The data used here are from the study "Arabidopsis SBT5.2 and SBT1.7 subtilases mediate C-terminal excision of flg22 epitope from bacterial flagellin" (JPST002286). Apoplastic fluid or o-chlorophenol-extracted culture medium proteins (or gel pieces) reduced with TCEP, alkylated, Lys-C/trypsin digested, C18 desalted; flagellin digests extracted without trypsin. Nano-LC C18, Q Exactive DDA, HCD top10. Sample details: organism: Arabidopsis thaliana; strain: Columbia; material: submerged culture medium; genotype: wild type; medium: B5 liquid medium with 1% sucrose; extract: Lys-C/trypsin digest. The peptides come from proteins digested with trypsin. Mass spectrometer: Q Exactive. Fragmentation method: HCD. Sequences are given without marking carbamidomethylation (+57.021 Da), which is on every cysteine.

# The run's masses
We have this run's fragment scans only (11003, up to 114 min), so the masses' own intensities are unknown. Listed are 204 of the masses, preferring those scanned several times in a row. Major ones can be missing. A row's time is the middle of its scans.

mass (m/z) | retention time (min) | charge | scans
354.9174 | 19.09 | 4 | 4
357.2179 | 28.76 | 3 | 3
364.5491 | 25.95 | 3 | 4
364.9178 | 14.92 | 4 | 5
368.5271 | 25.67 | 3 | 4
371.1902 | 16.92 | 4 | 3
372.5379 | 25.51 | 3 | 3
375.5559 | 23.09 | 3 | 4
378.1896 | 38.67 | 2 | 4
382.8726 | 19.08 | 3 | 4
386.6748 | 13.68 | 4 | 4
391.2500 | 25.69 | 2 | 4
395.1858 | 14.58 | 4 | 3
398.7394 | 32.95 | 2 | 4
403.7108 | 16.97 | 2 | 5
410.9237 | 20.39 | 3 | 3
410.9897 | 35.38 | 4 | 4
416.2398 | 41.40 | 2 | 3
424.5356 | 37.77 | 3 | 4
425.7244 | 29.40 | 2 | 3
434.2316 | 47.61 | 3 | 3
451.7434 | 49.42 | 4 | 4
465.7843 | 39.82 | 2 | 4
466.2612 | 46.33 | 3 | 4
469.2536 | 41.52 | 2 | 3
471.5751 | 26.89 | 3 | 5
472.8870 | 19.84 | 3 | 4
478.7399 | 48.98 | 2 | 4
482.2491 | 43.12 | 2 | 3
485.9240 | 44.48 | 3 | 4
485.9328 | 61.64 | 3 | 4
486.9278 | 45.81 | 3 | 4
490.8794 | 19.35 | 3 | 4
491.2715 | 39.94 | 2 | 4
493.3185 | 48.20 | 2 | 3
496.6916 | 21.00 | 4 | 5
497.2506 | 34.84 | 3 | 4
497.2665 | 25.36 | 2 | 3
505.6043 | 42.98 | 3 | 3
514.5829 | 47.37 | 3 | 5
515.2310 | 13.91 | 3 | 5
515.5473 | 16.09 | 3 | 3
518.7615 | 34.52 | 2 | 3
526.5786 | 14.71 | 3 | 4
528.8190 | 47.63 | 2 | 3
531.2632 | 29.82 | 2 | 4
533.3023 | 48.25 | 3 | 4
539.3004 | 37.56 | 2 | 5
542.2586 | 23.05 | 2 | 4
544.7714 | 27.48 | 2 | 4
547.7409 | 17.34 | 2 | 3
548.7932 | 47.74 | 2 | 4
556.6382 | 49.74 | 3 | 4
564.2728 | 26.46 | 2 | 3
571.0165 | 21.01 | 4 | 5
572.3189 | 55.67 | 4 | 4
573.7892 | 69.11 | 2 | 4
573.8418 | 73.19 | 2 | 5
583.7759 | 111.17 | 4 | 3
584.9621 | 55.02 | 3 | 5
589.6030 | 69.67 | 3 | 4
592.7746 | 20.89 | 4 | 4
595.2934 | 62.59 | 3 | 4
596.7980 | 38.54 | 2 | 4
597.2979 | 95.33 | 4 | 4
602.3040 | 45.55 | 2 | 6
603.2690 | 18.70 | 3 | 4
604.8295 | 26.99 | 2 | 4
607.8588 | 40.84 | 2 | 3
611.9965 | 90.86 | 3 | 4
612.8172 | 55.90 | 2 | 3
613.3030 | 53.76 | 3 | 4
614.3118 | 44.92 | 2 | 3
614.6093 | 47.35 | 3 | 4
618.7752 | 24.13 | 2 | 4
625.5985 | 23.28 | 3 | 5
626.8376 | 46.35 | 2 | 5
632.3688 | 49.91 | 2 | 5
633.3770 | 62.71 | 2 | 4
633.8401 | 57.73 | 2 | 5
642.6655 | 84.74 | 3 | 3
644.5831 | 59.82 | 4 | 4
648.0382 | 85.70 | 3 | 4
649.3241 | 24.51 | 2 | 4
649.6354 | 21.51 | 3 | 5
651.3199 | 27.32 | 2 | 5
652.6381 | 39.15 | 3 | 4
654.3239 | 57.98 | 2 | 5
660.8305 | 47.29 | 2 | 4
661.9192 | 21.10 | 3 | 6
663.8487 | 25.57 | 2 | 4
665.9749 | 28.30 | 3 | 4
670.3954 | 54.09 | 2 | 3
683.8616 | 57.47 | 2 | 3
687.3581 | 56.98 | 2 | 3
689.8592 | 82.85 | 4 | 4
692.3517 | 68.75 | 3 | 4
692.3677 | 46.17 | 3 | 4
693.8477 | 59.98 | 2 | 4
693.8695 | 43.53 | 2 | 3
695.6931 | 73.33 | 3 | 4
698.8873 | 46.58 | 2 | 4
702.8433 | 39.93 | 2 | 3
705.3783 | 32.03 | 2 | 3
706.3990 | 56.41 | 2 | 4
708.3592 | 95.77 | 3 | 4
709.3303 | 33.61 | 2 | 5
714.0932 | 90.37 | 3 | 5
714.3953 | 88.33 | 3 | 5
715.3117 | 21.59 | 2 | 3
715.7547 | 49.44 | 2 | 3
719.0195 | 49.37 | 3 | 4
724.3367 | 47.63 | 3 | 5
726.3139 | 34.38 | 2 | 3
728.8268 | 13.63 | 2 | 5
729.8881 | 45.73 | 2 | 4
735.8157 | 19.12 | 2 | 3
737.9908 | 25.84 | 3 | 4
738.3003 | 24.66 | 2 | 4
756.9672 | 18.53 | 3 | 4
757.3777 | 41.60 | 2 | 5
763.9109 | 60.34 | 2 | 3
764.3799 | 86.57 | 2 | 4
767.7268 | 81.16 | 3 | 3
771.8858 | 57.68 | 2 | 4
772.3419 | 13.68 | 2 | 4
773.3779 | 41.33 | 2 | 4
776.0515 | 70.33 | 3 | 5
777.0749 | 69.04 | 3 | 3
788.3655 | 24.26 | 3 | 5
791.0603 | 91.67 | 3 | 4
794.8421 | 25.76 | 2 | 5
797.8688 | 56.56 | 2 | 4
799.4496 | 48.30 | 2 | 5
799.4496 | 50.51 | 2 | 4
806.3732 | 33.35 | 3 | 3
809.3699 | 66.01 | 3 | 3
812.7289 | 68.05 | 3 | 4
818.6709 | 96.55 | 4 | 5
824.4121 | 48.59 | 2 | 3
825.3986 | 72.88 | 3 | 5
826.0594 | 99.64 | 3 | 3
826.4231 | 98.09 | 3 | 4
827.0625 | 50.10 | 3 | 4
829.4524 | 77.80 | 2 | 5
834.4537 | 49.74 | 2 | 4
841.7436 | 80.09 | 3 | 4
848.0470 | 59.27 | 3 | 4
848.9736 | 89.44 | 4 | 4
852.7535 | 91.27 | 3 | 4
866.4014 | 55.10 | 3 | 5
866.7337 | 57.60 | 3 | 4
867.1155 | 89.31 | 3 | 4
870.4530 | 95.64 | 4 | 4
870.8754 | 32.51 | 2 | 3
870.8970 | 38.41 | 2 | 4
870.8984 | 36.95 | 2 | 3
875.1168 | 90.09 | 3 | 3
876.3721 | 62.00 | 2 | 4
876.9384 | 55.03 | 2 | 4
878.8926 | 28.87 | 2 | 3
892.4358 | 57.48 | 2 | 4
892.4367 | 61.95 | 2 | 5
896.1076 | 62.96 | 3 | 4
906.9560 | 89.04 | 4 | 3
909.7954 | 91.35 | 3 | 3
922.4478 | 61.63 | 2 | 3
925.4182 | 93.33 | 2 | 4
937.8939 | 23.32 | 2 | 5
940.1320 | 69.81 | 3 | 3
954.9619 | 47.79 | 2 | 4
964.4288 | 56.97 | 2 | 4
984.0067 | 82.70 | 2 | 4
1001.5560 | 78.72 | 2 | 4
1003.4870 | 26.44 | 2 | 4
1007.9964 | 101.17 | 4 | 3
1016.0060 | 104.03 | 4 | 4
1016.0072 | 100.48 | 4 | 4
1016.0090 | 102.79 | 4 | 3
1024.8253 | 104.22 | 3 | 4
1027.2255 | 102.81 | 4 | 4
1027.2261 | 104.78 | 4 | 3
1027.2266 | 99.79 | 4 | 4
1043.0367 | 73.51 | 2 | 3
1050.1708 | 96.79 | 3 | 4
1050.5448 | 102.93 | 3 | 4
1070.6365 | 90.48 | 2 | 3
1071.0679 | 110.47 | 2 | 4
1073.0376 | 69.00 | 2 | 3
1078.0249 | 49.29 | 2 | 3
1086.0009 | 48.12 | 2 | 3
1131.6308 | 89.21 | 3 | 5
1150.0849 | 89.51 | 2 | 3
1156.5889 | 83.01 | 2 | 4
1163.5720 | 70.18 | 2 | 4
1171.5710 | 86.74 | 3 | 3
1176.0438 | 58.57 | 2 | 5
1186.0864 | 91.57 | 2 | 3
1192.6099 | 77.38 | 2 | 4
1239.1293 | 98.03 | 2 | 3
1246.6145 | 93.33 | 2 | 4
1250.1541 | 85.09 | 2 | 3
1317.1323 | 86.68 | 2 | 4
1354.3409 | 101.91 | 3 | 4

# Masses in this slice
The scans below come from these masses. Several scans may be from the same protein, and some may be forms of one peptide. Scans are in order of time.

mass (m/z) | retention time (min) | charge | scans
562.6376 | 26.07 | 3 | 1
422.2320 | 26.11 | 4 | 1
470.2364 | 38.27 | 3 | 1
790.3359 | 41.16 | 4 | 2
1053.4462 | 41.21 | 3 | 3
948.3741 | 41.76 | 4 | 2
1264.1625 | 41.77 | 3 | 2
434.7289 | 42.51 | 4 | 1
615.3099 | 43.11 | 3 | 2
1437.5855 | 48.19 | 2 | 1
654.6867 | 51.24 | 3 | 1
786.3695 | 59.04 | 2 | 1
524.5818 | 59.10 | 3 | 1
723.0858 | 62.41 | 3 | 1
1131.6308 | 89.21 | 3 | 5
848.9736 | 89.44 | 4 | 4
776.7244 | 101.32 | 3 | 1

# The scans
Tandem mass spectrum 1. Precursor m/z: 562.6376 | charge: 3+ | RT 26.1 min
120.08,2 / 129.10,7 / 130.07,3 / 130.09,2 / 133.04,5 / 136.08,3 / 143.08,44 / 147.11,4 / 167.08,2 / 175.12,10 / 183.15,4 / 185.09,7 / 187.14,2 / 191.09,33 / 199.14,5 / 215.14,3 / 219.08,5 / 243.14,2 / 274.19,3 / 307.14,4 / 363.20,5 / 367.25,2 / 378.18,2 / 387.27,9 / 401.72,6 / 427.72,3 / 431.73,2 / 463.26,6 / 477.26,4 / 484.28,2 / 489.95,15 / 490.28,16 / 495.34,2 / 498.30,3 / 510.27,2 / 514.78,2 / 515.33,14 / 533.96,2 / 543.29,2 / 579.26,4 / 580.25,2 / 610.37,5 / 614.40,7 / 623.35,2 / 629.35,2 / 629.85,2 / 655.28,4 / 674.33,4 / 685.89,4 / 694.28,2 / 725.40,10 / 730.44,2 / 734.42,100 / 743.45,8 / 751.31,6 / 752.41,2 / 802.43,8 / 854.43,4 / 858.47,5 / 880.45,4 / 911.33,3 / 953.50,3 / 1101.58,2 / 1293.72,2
Fragment annotation: 175.12 y1, 191.09 a2, 219.08 b2, 274.19 y2, 367.25 internal-PIR, 387.27 y3, 489.95 y12+++, 490.28 y12+++ isotope, 495.34 internal-PIRK, 498.30 y4-NH3, 515.33 y4, 610.37 internal-PIRKD, 614.40 y5, 629.35 y10++, 629.85 y10++ isotope, 685.89 y11++, 725.40 internal-PIRKDD, 734.42 y12++, 743.45 y6, 858.47 y7
Best candidate: SMPIRKDDEVQIVR
Confidence: 99%
Protein: Large ribosomal subunit protein uL24z (RPL26A, P51414, Arabidopsis thaliana)

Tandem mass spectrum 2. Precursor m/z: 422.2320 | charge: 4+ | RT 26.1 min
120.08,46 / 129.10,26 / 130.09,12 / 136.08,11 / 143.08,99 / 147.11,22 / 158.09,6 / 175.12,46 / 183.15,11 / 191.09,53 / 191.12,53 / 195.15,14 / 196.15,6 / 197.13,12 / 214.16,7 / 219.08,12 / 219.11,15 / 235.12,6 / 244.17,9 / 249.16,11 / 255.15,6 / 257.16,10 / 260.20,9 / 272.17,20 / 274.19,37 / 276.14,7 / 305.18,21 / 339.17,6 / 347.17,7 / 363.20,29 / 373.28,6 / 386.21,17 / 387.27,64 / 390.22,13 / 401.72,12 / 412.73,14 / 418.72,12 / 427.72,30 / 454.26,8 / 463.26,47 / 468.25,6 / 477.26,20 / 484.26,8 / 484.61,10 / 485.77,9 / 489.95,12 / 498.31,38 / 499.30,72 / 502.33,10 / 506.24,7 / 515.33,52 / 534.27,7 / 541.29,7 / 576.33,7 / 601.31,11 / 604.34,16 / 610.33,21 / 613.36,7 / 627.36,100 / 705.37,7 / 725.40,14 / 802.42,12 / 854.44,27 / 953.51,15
The same neutral mass as scan 1, in a different charge state and at about the same time. Recurring here: that scan's b2, y1, y2, y3, y4 and y12+++.
Fragment annotation: 158.09 y1-NH3, 175.12 y1, 191.09 a2, 219.08 b2, 257.16 y2-NH3, 274.19 y2, 387.27 y3, 489.95 y12+++, 498.31 y4-NH3, 515.33 y4, 725.40 internal-PIRKDD
Best candidate: SMPIRKDDEVQIVR
Confidence: 90%
Protein: Large ribosomal subunit protein uL24z (RPL26A, P51414, Arabidopsis thaliana)

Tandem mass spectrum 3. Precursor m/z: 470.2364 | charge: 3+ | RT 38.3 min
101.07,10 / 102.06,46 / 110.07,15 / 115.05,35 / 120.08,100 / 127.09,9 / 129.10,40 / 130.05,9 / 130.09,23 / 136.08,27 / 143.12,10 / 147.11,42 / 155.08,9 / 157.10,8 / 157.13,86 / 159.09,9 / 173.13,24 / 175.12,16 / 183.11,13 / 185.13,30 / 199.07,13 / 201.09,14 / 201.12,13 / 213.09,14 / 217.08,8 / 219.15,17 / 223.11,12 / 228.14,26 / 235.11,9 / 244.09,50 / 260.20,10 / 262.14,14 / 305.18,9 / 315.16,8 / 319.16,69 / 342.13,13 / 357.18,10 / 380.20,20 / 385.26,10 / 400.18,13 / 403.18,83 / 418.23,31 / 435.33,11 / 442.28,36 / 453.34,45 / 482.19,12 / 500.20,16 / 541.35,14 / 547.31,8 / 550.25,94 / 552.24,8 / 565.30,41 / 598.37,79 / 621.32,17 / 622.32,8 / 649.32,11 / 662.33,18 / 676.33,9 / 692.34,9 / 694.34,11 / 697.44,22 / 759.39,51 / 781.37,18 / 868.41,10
Fragment annotation: 102.06 imm E, 120.08 imm F, 129.10 y1-H2O, 130.09 y1-NH3, 147.11 y1, 157.13 a2, 185.13 b2, 262.14 y2, 319.16 y3, 418.23 y4, 565.30 y5, 676.33 y6-H2O, 694.34 y6, 781.37 y7, 868.41 y8
Best candidate: AILNESSEFVGDK
Confidence: 99%
Protein: Triosephosphate isomerase, cytosolic (CTIMC, P48491, Arabidopsis thaliana)
Probably co-isolated: RMDFVPDESAIK, 3+, precursor 469.90. Ions: 260.20 y2, 403.18 b3, 547.31 y5, 550.25 b4, 649.32 b5, 662.33 y6, 759.39 y7

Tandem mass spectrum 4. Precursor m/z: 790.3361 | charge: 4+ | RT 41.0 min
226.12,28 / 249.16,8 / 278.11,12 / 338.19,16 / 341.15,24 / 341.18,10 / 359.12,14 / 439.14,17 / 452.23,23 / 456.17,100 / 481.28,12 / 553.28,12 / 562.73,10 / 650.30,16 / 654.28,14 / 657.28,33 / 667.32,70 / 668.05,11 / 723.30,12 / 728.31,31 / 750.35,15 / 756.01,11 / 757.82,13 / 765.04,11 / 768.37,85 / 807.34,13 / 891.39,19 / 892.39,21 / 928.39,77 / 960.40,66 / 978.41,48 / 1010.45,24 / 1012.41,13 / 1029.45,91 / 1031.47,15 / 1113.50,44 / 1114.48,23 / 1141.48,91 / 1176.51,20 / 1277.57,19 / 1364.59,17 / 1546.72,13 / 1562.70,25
Fragment annotation: 226.12 internal-PQ, 278.11 internal-NY, 338.19 y2, 341.15 internal-PQD, 359.12 internal-QDD, 452.23 y3, 456.17 internal-PQDD, 553.28 y4, 562.73 b9-NH3++, 650.30 y5-NH3, 654.28 internal-PQDDPT, 657.28 b5, 667.32 y5, 728.31 b6, 750.35 y6-H2O, 768.37 y6, 891.39 b7, 892.39 b7 isotope, 928.39 y7, 960.40 b8-H2O, 978.41 b8, 1012.41 y8-NH3, 1029.45 y8, 1141.48 b9, 1176.51 y9, 1277.57 y10, 1364.59 y11, 1562.70 y13
Best candidate: QRCPDAYSYPQDDPTSTFTCTNTNYR
Confidence: 95%
Protein: Osmotin-like protein OSM34 (OSM34, P50700, Arabidopsis thaliana)

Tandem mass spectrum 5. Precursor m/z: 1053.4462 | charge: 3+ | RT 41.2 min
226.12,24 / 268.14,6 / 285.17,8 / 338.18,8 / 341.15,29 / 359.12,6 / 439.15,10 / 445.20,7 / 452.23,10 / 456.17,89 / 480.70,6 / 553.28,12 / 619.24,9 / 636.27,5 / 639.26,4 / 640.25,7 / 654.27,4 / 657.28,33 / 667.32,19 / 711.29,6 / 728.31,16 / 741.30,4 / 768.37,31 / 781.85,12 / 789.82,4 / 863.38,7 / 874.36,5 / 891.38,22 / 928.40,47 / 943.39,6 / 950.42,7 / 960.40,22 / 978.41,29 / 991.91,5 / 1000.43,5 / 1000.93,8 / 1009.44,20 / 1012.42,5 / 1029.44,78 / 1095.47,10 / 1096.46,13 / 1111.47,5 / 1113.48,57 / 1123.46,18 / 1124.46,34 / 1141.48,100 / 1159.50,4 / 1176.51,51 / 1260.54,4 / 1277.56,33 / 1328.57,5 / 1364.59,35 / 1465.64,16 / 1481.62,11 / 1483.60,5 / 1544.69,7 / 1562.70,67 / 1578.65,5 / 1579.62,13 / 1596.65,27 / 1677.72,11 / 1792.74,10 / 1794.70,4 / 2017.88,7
The same neutral mass as scan 4, at another charge and at about the same time. Shared peaks include that scan's y5, y6, y7, y8, y9, y10, y11 and y13.
Fragment annotation: 226.12 internal-PQ, 285.17 b2, 338.18 y2, 341.15 internal-PQD, 359.12 internal-QDD, 445.20 b3, 452.23 y3, 456.17 internal-PQDD, 480.70 b8-H2O++, 639.26 b5-H2O, 640.25 b5-NH3, 654.27 internal-PQDDPT, 657.28 b5, 667.32 y5, 711.29 b6-NH3, 728.31 b6, 768.37 y6, 781.85 y13++, 789.82 b13-H2O++, 863.38 a7, 874.36 b7-NH3, 891.38 b7, 928.40 y7, 950.42 a8, 960.40 b8-H2O, 978.41 b8, 991.91 b17++, 1000.43 y17-H2O++, 1000.93 y17-NH3++, 1009.44 y17++, 1012.42 y8-NH3, 1029.44 y8, 1113.48 a9, 1123.46 b9-H2O, 1124.46 b9-NH3, 1141.48 b9, 1176.51 y9, 1260.54 y10-NH3, 1277.56 y10, 1364.59 y11, 1465.64 y12, 1481.62 b12, 1483.60 b25-H2O++, 1544.69 y13-H2O, 1562.70 y13, 1579.62 b13-NH3, 1596.65 b13, 1677.72 y14, 1792.74 y15
Best candidate: QRCPDAYSYPQDDPTSTFTCTNTNYR
Confidence: 99%
Protein: Osmotin-like protein OSM34 (OSM34, P50700, Arabidopsis thaliana)

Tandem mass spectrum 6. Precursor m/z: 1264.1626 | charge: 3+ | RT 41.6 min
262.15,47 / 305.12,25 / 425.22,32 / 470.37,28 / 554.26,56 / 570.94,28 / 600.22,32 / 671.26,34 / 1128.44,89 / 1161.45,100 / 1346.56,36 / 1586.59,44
Fragment annotation: 262.15 y2, 425.22 y3, 554.26 y4, 600.22 internal-PGGCNN, 671.26 b7, 1128.44 b11, 1161.45 y10
Best candidate: APGGCNNPCTVFQTNQYCCTNGQGSCSDTEYSR
Confidence: 60%
Protein: Osmotin-like protein OSM34 (OSM34, P50700, Arabidopsis thaliana), if the peptide is right

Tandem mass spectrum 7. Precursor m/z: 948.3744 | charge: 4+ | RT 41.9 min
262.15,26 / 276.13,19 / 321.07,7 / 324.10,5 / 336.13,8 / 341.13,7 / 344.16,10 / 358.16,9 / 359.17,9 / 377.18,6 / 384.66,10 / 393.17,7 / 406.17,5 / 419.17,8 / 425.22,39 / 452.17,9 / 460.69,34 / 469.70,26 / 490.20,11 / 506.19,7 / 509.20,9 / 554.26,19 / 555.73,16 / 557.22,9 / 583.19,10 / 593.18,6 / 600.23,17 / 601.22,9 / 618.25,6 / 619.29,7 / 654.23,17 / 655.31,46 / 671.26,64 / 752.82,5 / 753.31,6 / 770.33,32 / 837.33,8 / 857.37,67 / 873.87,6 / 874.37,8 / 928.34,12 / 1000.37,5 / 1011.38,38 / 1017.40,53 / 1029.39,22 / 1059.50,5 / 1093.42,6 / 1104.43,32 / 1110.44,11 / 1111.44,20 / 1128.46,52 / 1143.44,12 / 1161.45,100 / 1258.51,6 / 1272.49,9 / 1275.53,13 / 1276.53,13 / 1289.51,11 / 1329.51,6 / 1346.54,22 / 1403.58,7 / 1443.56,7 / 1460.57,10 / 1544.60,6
Fragment annotation: 262.15 y2, 276.13 internal-FQ, 321.07 internal-CC, 324.10 internal-YC, 344.16 internal-QTN, 359.17 internal-FQT-H2O, 377.18 internal-FQT, 406.17 internal-NQY, 425.22 y3, 509.20 y8++, 554.26 y4, 557.22 b6, 600.23 internal-PGGCNN, 654.23 b7-NH3, 655.31 y5, 671.26 b7, 753.31 y6-NH3, 770.33 y6, 857.37 y7, 928.34 b9, 1000.37 y8-NH3, 1011.38 b10-H2O, 1017.40 y8, 1029.39 b10, 1104.43 y9, 1110.44 b11-H2O, 1111.44 b11-NH3, 1128.46 b11, 1143.44 y10-H2O, 1161.45 y10, 1258.51 b12-NH3, 1272.49 y11-NH3, 1275.53 b12, 1276.53 b12 isotope, 1289.51 y11, 1329.51 y12-NH3, 1346.54 y12, 1403.58 b13, 1443.56 y13-NH3, 1460.57 y13, 1544.60 y14-NH3
Best candidate: APGGCNNPCTVFQTNQYCCTNGQGSCSDTEYSR
Confidence: 99%
Protein: Osmotin-like protein OSM34 (OSM34, P50700, Arabidopsis thaliana)

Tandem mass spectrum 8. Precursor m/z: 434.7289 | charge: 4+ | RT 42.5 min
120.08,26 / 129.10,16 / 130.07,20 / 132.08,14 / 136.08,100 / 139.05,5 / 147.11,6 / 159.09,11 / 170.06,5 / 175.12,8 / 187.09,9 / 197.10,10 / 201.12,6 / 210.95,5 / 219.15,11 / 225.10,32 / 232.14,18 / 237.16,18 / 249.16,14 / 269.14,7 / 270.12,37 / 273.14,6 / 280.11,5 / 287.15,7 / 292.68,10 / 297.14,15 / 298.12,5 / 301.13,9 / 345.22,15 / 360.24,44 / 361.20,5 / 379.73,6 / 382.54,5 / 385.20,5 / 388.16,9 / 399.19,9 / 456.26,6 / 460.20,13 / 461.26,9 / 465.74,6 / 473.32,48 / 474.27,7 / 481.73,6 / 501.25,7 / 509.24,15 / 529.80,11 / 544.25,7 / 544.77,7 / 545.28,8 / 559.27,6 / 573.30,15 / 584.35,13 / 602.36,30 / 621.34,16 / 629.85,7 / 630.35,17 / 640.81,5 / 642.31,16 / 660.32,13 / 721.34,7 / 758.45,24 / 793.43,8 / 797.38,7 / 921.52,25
Fragment annotation: 129.10 y1-H2O, 136.08 imm Y, 147.11 y1, 159.09 imm W, 197.10 internal-SH-CO, 201.12 internal-LS, 225.10 internal-SH, 237.16 y4++, 273.14 internal-HY-CO, 287.15 a2, 292.68 y5-H2O++, 297.14 b2-H2O, 298.12 b2-NH3, 301.13 internal-HY, 360.24 y3, 379.73 y7++, 382.54 y10+++, 388.16 internal-SHY, 399.19 b6-H2O++, 456.26 internal-ELGR, 460.20 b3-H2O, 461.26 y8++, 473.32 y4, 501.25 internal-YLSH, 509.24 b8-H2O++, 529.80 y9++, 573.30 y10++, 584.35 y5-H2O, 602.36 y5, 621.34 y11-NH3++, 629.85 y11++, 660.32 b5-H2O, 758.45 y7, 797.38 b6-H2O, 921.52 y8
Best candidate: QWYLSHYGVELGRK
Confidence: 99%
Protein: Small ribosomal subunit protein eS8z (RPS8A, Q93VG5, Arabidopsis thaliana)

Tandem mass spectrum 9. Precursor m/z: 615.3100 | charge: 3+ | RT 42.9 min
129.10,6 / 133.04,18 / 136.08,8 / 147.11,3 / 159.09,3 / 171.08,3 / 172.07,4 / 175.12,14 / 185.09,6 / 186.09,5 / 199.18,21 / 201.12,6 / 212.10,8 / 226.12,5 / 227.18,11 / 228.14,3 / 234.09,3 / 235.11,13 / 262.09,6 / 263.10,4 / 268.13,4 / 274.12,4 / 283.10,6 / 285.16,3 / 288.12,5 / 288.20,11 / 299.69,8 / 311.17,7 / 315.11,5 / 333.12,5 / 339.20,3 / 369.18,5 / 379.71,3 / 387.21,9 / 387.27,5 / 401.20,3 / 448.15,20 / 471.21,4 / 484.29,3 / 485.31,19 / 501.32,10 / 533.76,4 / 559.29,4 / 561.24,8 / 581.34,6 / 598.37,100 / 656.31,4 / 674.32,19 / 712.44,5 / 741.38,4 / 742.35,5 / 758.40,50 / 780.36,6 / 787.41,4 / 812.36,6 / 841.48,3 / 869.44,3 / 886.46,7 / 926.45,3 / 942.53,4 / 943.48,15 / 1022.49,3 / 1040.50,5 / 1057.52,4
Fragment annotation: 133.04 imm C(cam), 172.07 internal-NG, 175.12 y1, 186.09 internal-GQ, 199.18 a2, 212.10 internal-PN, 227.18 b2, 228.14 internal-IN, 234.09 internal-CT-CO, 262.09 internal-CT, 274.12 internal-LC, 285.16 internal-ING, 288.12 internal-TAD, 288.20 y2, 299.69 y5++, 311.17 internal-PNV, 315.11 internal-CTA-H2O, 333.12 internal-CTA, 379.71 y6++, 387.21 b3, 387.27 y3, 401.20 internal-TADI, 448.15 internal-CTAD, 484.29 y4-NH3, 501.32 y4, 559.29 b5, 581.34 y5-NH3, 598.37 y5, 656.31 b6-H2O, 674.32 b6, 741.38 y6-NH3, 758.40 y6, 787.41 b7, 869.44 y7-NH3, 886.46 y7, 926.45 y8-NH3, 943.48 y8, 1040.50 y9-NH3, 1057.52 y9
Best candidate: ILCTADINGQCPNVLR
Confidence: 99%
Protein: Osmotin-like protein OSM34 (OSM34, P50700, Arabidopsis thaliana)

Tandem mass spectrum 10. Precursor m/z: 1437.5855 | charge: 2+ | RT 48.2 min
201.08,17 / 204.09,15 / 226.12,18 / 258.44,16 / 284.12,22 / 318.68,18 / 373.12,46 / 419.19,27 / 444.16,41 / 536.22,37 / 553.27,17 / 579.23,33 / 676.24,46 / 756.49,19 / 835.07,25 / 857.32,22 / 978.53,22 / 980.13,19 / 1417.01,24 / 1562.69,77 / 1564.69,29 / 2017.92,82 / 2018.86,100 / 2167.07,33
Relative to scan 4, this peptide measures about 284.16 Da lighter. The peaks in common include scan 4's y4 and y13. Moved by the same mass: that scan's b5 to 373.12 (b3 here), b6 to 444.16 (b4 here), b9 to 857.32 (b7 here).
Fragment annotation: 284.12 internal-PDA, 373.12 b3, 444.16 b4, 553.27 y4, 676.24 b6-H2O, 857.32 b7, 1562.69 y13
Best candidate: CPDAYSYPQDDPTSTFTCTNTNYR
Confidence: 60%
Protein: Osmotin-like protein OSM34 (OSM34, P50700, Arabidopsis thaliana), if the peptide is right

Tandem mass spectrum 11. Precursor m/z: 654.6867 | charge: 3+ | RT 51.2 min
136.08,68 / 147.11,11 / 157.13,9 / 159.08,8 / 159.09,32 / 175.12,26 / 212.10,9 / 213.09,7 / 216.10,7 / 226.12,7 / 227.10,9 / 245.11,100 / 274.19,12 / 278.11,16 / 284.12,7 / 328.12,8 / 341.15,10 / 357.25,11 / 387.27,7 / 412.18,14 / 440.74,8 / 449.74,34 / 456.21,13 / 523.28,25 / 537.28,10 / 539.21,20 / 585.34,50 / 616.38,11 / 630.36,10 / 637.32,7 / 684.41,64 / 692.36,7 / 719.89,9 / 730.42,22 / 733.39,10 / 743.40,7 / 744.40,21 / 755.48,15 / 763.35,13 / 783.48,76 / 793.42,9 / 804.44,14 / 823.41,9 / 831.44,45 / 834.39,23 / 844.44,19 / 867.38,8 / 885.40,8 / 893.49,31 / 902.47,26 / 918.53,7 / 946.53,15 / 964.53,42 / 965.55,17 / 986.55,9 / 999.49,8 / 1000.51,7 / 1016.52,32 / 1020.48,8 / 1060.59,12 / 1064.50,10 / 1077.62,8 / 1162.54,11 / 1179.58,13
Fragment annotation: 136.08 imm Y, 159.08 internal-AS, 175.12 y1, 274.19 y2, 278.11 internal-YN, 387.27 y3, 585.34 b5, 630.36 y5, 684.41 b6, 744.40 y6, 755.48 a7, 783.48 b7, 831.44 y7, 844.44 y15-NH3++, 902.47 y8, 946.53 b8, 999.49 y9-NH3, 1016.52 y9, 1060.59 b9, 1162.54 y10-NH3, 1179.58 y10
Best candidate: TRVLDVVYNASNNELVR
Confidence: 99%
Protein: Small ribosomal subunit protein eS8z (RPS8A, Q93VG5, Arabidopsis thaliana)

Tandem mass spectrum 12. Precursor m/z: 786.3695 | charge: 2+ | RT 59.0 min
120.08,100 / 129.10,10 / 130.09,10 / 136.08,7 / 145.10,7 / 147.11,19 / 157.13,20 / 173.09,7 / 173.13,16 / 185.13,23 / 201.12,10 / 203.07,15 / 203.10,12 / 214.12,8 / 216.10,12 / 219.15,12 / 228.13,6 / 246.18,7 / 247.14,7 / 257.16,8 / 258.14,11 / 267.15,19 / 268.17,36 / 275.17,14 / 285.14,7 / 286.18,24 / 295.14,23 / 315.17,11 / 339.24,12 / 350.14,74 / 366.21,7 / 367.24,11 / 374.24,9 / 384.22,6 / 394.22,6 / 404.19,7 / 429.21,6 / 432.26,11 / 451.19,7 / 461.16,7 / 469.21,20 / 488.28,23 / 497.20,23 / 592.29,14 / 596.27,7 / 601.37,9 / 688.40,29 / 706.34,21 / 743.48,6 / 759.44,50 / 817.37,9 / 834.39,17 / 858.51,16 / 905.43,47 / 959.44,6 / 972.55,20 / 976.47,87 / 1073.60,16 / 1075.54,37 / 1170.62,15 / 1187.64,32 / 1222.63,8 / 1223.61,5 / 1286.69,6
Fragment annotation: 120.08 imm F, 129.10 y1-H2O, 130.09 y1-NH3, 147.11 y1, 203.07 b2, 219.15 internal-FV-CO, 246.18 y2, 247.14 internal-FV, 267.15 internal-FF-CO, 295.14 internal-FF, 350.14 b3, 394.22 internal-FFV, 432.26 y3, 461.16 internal-NCW, 469.21 a4, 497.20 b4, 592.29 y4, 596.27 b5, 706.34 y5, 817.37 y6-NH3, 834.39 y6, 905.43 y7, 959.44 y8-NH3, 976.47 y8, 1075.54 y9
Best candidate: SDFFVAAQNCWVK
Confidence: 99%
Protein: Triosephosphate isomerase, cytosolic (CTIMC, P48491, Arabidopsis thaliana)
Probably co-isolated: ALTVNTNVASLNVQK, 2+, precursor 786.44. Ions: 185.13 b2, 275.17 y2, 286.18 b3, 374.24 y3, 488.28 y4, 601.37 y5, 688.40 y6, 759.44 y7, 858.51 y8, 972.55 y9, 1073.60 y10, 1187.64 y11

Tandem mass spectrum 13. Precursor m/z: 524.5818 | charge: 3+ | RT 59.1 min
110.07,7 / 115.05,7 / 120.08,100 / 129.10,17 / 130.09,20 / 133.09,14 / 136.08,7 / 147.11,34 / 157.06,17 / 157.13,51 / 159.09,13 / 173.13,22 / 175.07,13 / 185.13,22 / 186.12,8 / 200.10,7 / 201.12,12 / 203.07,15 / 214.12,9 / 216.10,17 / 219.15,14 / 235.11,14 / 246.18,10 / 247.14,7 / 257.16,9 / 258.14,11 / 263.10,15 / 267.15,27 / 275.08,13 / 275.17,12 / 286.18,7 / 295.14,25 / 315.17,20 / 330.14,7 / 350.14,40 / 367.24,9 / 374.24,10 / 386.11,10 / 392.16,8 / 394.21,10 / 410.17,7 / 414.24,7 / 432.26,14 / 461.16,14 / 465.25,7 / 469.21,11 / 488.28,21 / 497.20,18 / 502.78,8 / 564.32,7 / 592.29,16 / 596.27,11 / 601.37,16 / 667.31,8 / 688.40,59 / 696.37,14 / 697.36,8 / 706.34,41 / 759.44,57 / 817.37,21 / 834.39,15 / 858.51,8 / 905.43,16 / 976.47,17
The same neutral mass as scan 12, at another charge and at about the same time. The peaks in common include that scan's y1, y2, y3, y4, y5, y6, y7 and y8.
Fragment annotation: 120.08 imm F, 129.10 y1-H2O, 130.09 y1-NH3, 147.11 y1, 159.09 imm W, 175.07 a2, 203.07 b2, 246.18 y2, 350.14 b3, 394.21 internal-FFV, 410.17 internal-DFF, 432.26 y3, 461.16 internal-NCW, 465.25 internal-FFVA, 469.21 a4, 497.20 b4, 592.29 y4, 596.27 b5, 667.31 b6, 706.34 y5, 817.37 y6-NH3, 834.39 y6, 905.43 y7, 976.47 y8
Best candidate: SDFFVAAQNCWVK
Confidence: 99%
Protein: Triosephosphate isomerase, cytosolic (CTIMC, P48491, Arabidopsis thaliana)
Probably co-isolated: ALTVNTNVASLNVQK, 3+, precursor 524.63. Ions: 185.13 b2, 275.17 y2, 286.18 b3, 374.24 y3, 488.28 y4, 688.40 y6, 759.44 y7, 858.51 y8

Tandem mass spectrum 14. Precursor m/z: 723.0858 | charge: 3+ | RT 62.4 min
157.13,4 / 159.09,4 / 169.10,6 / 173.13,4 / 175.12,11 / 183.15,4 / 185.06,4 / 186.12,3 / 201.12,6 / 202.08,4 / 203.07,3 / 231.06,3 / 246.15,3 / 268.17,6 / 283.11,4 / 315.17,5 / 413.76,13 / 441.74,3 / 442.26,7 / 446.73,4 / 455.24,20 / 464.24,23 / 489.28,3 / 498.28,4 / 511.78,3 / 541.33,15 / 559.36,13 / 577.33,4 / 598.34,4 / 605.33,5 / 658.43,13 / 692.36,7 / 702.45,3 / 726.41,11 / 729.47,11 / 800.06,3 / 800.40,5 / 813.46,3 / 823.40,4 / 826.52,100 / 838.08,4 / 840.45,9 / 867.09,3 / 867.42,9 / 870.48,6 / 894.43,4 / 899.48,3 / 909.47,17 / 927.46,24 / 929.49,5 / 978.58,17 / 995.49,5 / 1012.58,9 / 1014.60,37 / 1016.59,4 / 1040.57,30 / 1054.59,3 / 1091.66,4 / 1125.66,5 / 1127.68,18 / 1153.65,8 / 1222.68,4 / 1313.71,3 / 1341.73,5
Fragment annotation: 159.09 imm W, 169.10 internal-PA, 173.13 internal-SL-CO, 175.12 y1, 201.12 internal-SL, 202.08 internal-NS, 268.17 internal-PAV, 315.17 internal-NSL, 413.76 y8++, 442.26 b3, 455.24 b8-H2O++, 464.24 b8++, 511.78 b9-H2O++, 541.33 b4, 559.36 y5, 577.33 b10++, 598.34 b5, 658.43 y6, 726.41 b6, 729.47 y7, 826.52 y8, 840.45 b7, 909.47 b8-H2O, 1012.58 a9, 1014.60 y10, 1040.57 b9, 1125.66 a10, 1127.68 y11, 1153.65 b10, 1222.68 b11-H2O, 1341.73 b12
Best candidate: RVWVGQNSLLSTPAVSAIIR
Confidence: 99%
Protein: Probable phosphoglucomutase, cytoplasmic 2 (At1g70730, Q9SGC1, Arabidopsis thaliana)

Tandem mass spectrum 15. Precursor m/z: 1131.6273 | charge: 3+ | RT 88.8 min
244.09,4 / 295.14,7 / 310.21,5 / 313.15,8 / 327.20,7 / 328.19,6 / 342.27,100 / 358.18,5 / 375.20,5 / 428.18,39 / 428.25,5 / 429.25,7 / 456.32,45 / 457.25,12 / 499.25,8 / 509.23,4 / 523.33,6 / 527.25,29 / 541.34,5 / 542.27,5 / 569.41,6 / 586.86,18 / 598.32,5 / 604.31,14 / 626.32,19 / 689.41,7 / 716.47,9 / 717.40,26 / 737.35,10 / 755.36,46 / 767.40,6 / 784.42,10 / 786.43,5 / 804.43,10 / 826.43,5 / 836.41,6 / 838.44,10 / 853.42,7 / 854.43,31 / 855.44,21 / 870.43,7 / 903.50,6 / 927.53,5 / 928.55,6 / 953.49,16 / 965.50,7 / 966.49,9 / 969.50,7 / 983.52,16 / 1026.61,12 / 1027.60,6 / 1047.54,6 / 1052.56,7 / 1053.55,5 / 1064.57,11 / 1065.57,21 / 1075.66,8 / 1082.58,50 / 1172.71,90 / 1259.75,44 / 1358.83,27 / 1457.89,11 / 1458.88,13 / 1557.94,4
Fragment annotation: 244.09 internal-NE, 295.14 internal-PSQ-H2O, 310.21 internal-PLV, 313.15 internal-PSQ, 327.20 b3, 328.19 internal-VVE, 358.18 internal-PPY, 428.18 internal-PSQD, 428.25 b4, 456.32 y4, 457.25 internal-PPYV, 523.33 b5-H2O, 527.25 internal-PSQDV, 541.34 b5, 569.41 y5, 586.86 y10++, 604.31 internal-PPYVF, 626.32 internal-PSQDVV, 716.47 y6, 717.40 internal-PPYVFL, 767.40 b7-NH3, 784.42 b7, 838.44 b8-NH3, 855.44 b8, 965.50 b9-H2O, 966.49 b9-NH3, 983.52 b9, 1064.57 b10-H2O, 1065.57 b10-NH3, 1075.66 y9, 1082.58 b10, 1172.71 y10, 1259.75 y11, 1358.83 y12, 1457.89 y13
Best candidate: IVNTLNEAQVPSQDVVEVVVSPPYVFLPLVK
Confidence: 99%
Protein: Triosephosphate isomerase, cytosolic (CTIMC, P48491, Arabidopsis thaliana)

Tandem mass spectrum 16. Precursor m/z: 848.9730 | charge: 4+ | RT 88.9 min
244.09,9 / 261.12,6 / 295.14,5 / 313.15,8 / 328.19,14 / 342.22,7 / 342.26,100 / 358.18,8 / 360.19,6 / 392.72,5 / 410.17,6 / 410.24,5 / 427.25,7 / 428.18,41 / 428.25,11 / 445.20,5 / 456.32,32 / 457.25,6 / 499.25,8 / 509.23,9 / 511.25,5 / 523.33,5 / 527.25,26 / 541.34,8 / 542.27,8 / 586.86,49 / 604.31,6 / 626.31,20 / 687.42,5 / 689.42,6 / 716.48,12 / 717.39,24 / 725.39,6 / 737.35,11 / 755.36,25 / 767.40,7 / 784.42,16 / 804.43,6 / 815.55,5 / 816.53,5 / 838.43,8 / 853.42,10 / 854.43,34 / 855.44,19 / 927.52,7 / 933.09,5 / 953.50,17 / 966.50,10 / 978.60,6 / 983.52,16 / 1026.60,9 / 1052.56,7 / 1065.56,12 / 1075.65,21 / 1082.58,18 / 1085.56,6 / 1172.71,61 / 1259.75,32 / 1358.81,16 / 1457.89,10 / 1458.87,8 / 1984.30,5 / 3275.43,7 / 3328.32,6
Same neutral mass as scan 15, in a different charge state and at about the same time. The peaks in common include scan 15's y4, y6, y9, y10, y10++, y11, y12 and y13.
Fragment annotation: 244.09 internal-NE, 261.12 internal-PY, 295.14 internal-PSQ-H2O, 313.15 internal-PSQ, 328.19 internal-VVE, 358.18 internal-PPY, 410.24 b4-H2O, 427.25 internal-VVEV, 428.18 internal-PSQD, 428.25 b4, 456.32 y4, 457.25 internal-PPYV, 523.33 b5-H2O, 527.25 internal-PSQDV, 541.34 b5, 586.86 y10++, 604.31 internal-PPYVF, 626.31 internal-PSQDVV, 716.48 y6, 717.39 internal-PPYVFL, 767.40 b7-NH3, 784.42 b7, 815.55 y7, 838.43 b8-NH3, 855.44 b8, 966.50 b9-NH3, 978.60 y8, 983.52 b9, 1065.56 b10-NH3, 1075.65 y9, 1082.58 b10, 1172.71 y10, 1259.75 y11, 1358.81 y12, 1457.89 y13
Best candidate: IVNTLNEAQVPSQDVVEVVVSPPYVFLPLVK
Confidence: 99%
Protein: Triosephosphate isomerase, cytosolic (CTIMC, P48491, Arabidopsis thaliana)

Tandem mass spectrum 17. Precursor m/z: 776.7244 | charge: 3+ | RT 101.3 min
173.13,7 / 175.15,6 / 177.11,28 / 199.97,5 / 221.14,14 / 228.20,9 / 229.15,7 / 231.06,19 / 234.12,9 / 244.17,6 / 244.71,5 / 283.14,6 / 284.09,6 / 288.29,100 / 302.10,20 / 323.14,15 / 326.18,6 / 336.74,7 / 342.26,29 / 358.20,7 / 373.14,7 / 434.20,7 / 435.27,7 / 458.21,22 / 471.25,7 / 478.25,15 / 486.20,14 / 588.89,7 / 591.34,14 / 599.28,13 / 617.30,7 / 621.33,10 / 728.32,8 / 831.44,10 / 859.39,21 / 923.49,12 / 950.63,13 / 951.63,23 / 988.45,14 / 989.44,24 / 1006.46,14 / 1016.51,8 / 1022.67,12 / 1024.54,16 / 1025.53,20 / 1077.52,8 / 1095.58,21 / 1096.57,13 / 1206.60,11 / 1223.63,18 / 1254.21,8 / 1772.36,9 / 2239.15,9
Fragment annotation: 323.14 b3-NH3, 478.25 y4, 486.20 b4-NH3, 591.34 y5, 599.28 b5-NH3, 728.32 b6-NH3, 859.39 b7, 923.49 y8, 988.45 b8-H2O, 989.44 b8-NH3, 1006.46 b8, 1024.54 y9, 1095.58 y10, 1206.60 y11-NH3, 1223.63 y11
Best candidate: QPNYLENFVQATFNALTTEK
Confidence: 90%
Protein: Probable phosphoglucomutase, cytoplasmic 2 (At1g70730, Q9SGC1, Arabidopsis thaliana)

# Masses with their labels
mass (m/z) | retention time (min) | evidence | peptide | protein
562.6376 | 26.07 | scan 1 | SMPIRKDDEVQIVR | RPL26A
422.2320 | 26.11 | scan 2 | SMPIRKDDEVQIVR | RPL26A
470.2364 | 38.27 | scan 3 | AILNESSEFVGDK | CTIMC
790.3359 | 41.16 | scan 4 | QRCPDAYSYPQDDPTSTFTCTNTNYR | OSM34
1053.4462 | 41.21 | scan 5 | QRCPDAYSYPQDDPTSTFTCTNTNYR | OSM34
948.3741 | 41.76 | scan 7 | APGGCNNPCTVFQTNQYCCTNGQGSCSDTEYSR | OSM34
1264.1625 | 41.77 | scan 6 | APGGCNNPCTVFQTNQYCCTNGQGSCSDTEYSR (uncertain) | OSM34, if the peptide is right
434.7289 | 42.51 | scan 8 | QWYLSHYGVELGRK | RPS8A
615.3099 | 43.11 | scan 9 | ILCTADINGQCPNVLR | OSM34
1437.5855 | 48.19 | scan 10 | CPDAYSYPQDDPTSTFTCTNTNYR (uncertain) | OSM34, if the peptide is right
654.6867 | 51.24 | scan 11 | TRVLDVVYNASNNELVR | RPS8A
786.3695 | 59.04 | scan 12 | SDFFVAAQNCWVK | CTIMC
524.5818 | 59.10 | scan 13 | SDFFVAAQNCWVK | CTIMC
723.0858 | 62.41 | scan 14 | RVWVGQNSLLSTPAVSAIIR | At1g70730
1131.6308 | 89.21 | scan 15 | IVNTLNEAQVPSQDVVEVVVSPPYVFLPLVK | CTIMC
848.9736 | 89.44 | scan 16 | IVNTLNEAQVPSQDVVEVVVSPPYVFLPLVK | CTIMC
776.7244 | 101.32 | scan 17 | QPNYLENFVQATFNALTTEK | At1g70730

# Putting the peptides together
- Scans 3, 12, 13, 15 and 16: 3 peptides of Triosephosphate isomerase, cytosolic (CTIMC, P48491, Arabidopsis thaliana). These scans cover residues 23-53, 58-70 and 101-113 of its 254 residues.
- Scans 4, 5, 7 and 9: 3 peptides of Osmotin-like protein OSM34 (OSM34, P50700, Arabidopsis thaliana). These scans cover residues 141-189 and 193-218 of its 244 residues. Scans 6 and 10 may belong here too.
- Scans 8 and 11: 2 peptides of Small ribosomal subunit protein eS8z (RPS8A, Q93VG5, Arabidopsis thaliana). These scans cover residues 77-93 and 112-125 of its 222 residues.
- Scans 14 and 17: 2 peptides of Probable phosphoglucomutase, cytoplasmic 2 (At1g70730, Q9SGC1, Arabidopsis thaliana). These scans cover residues 33-52 and 86-105 of its 585 residues.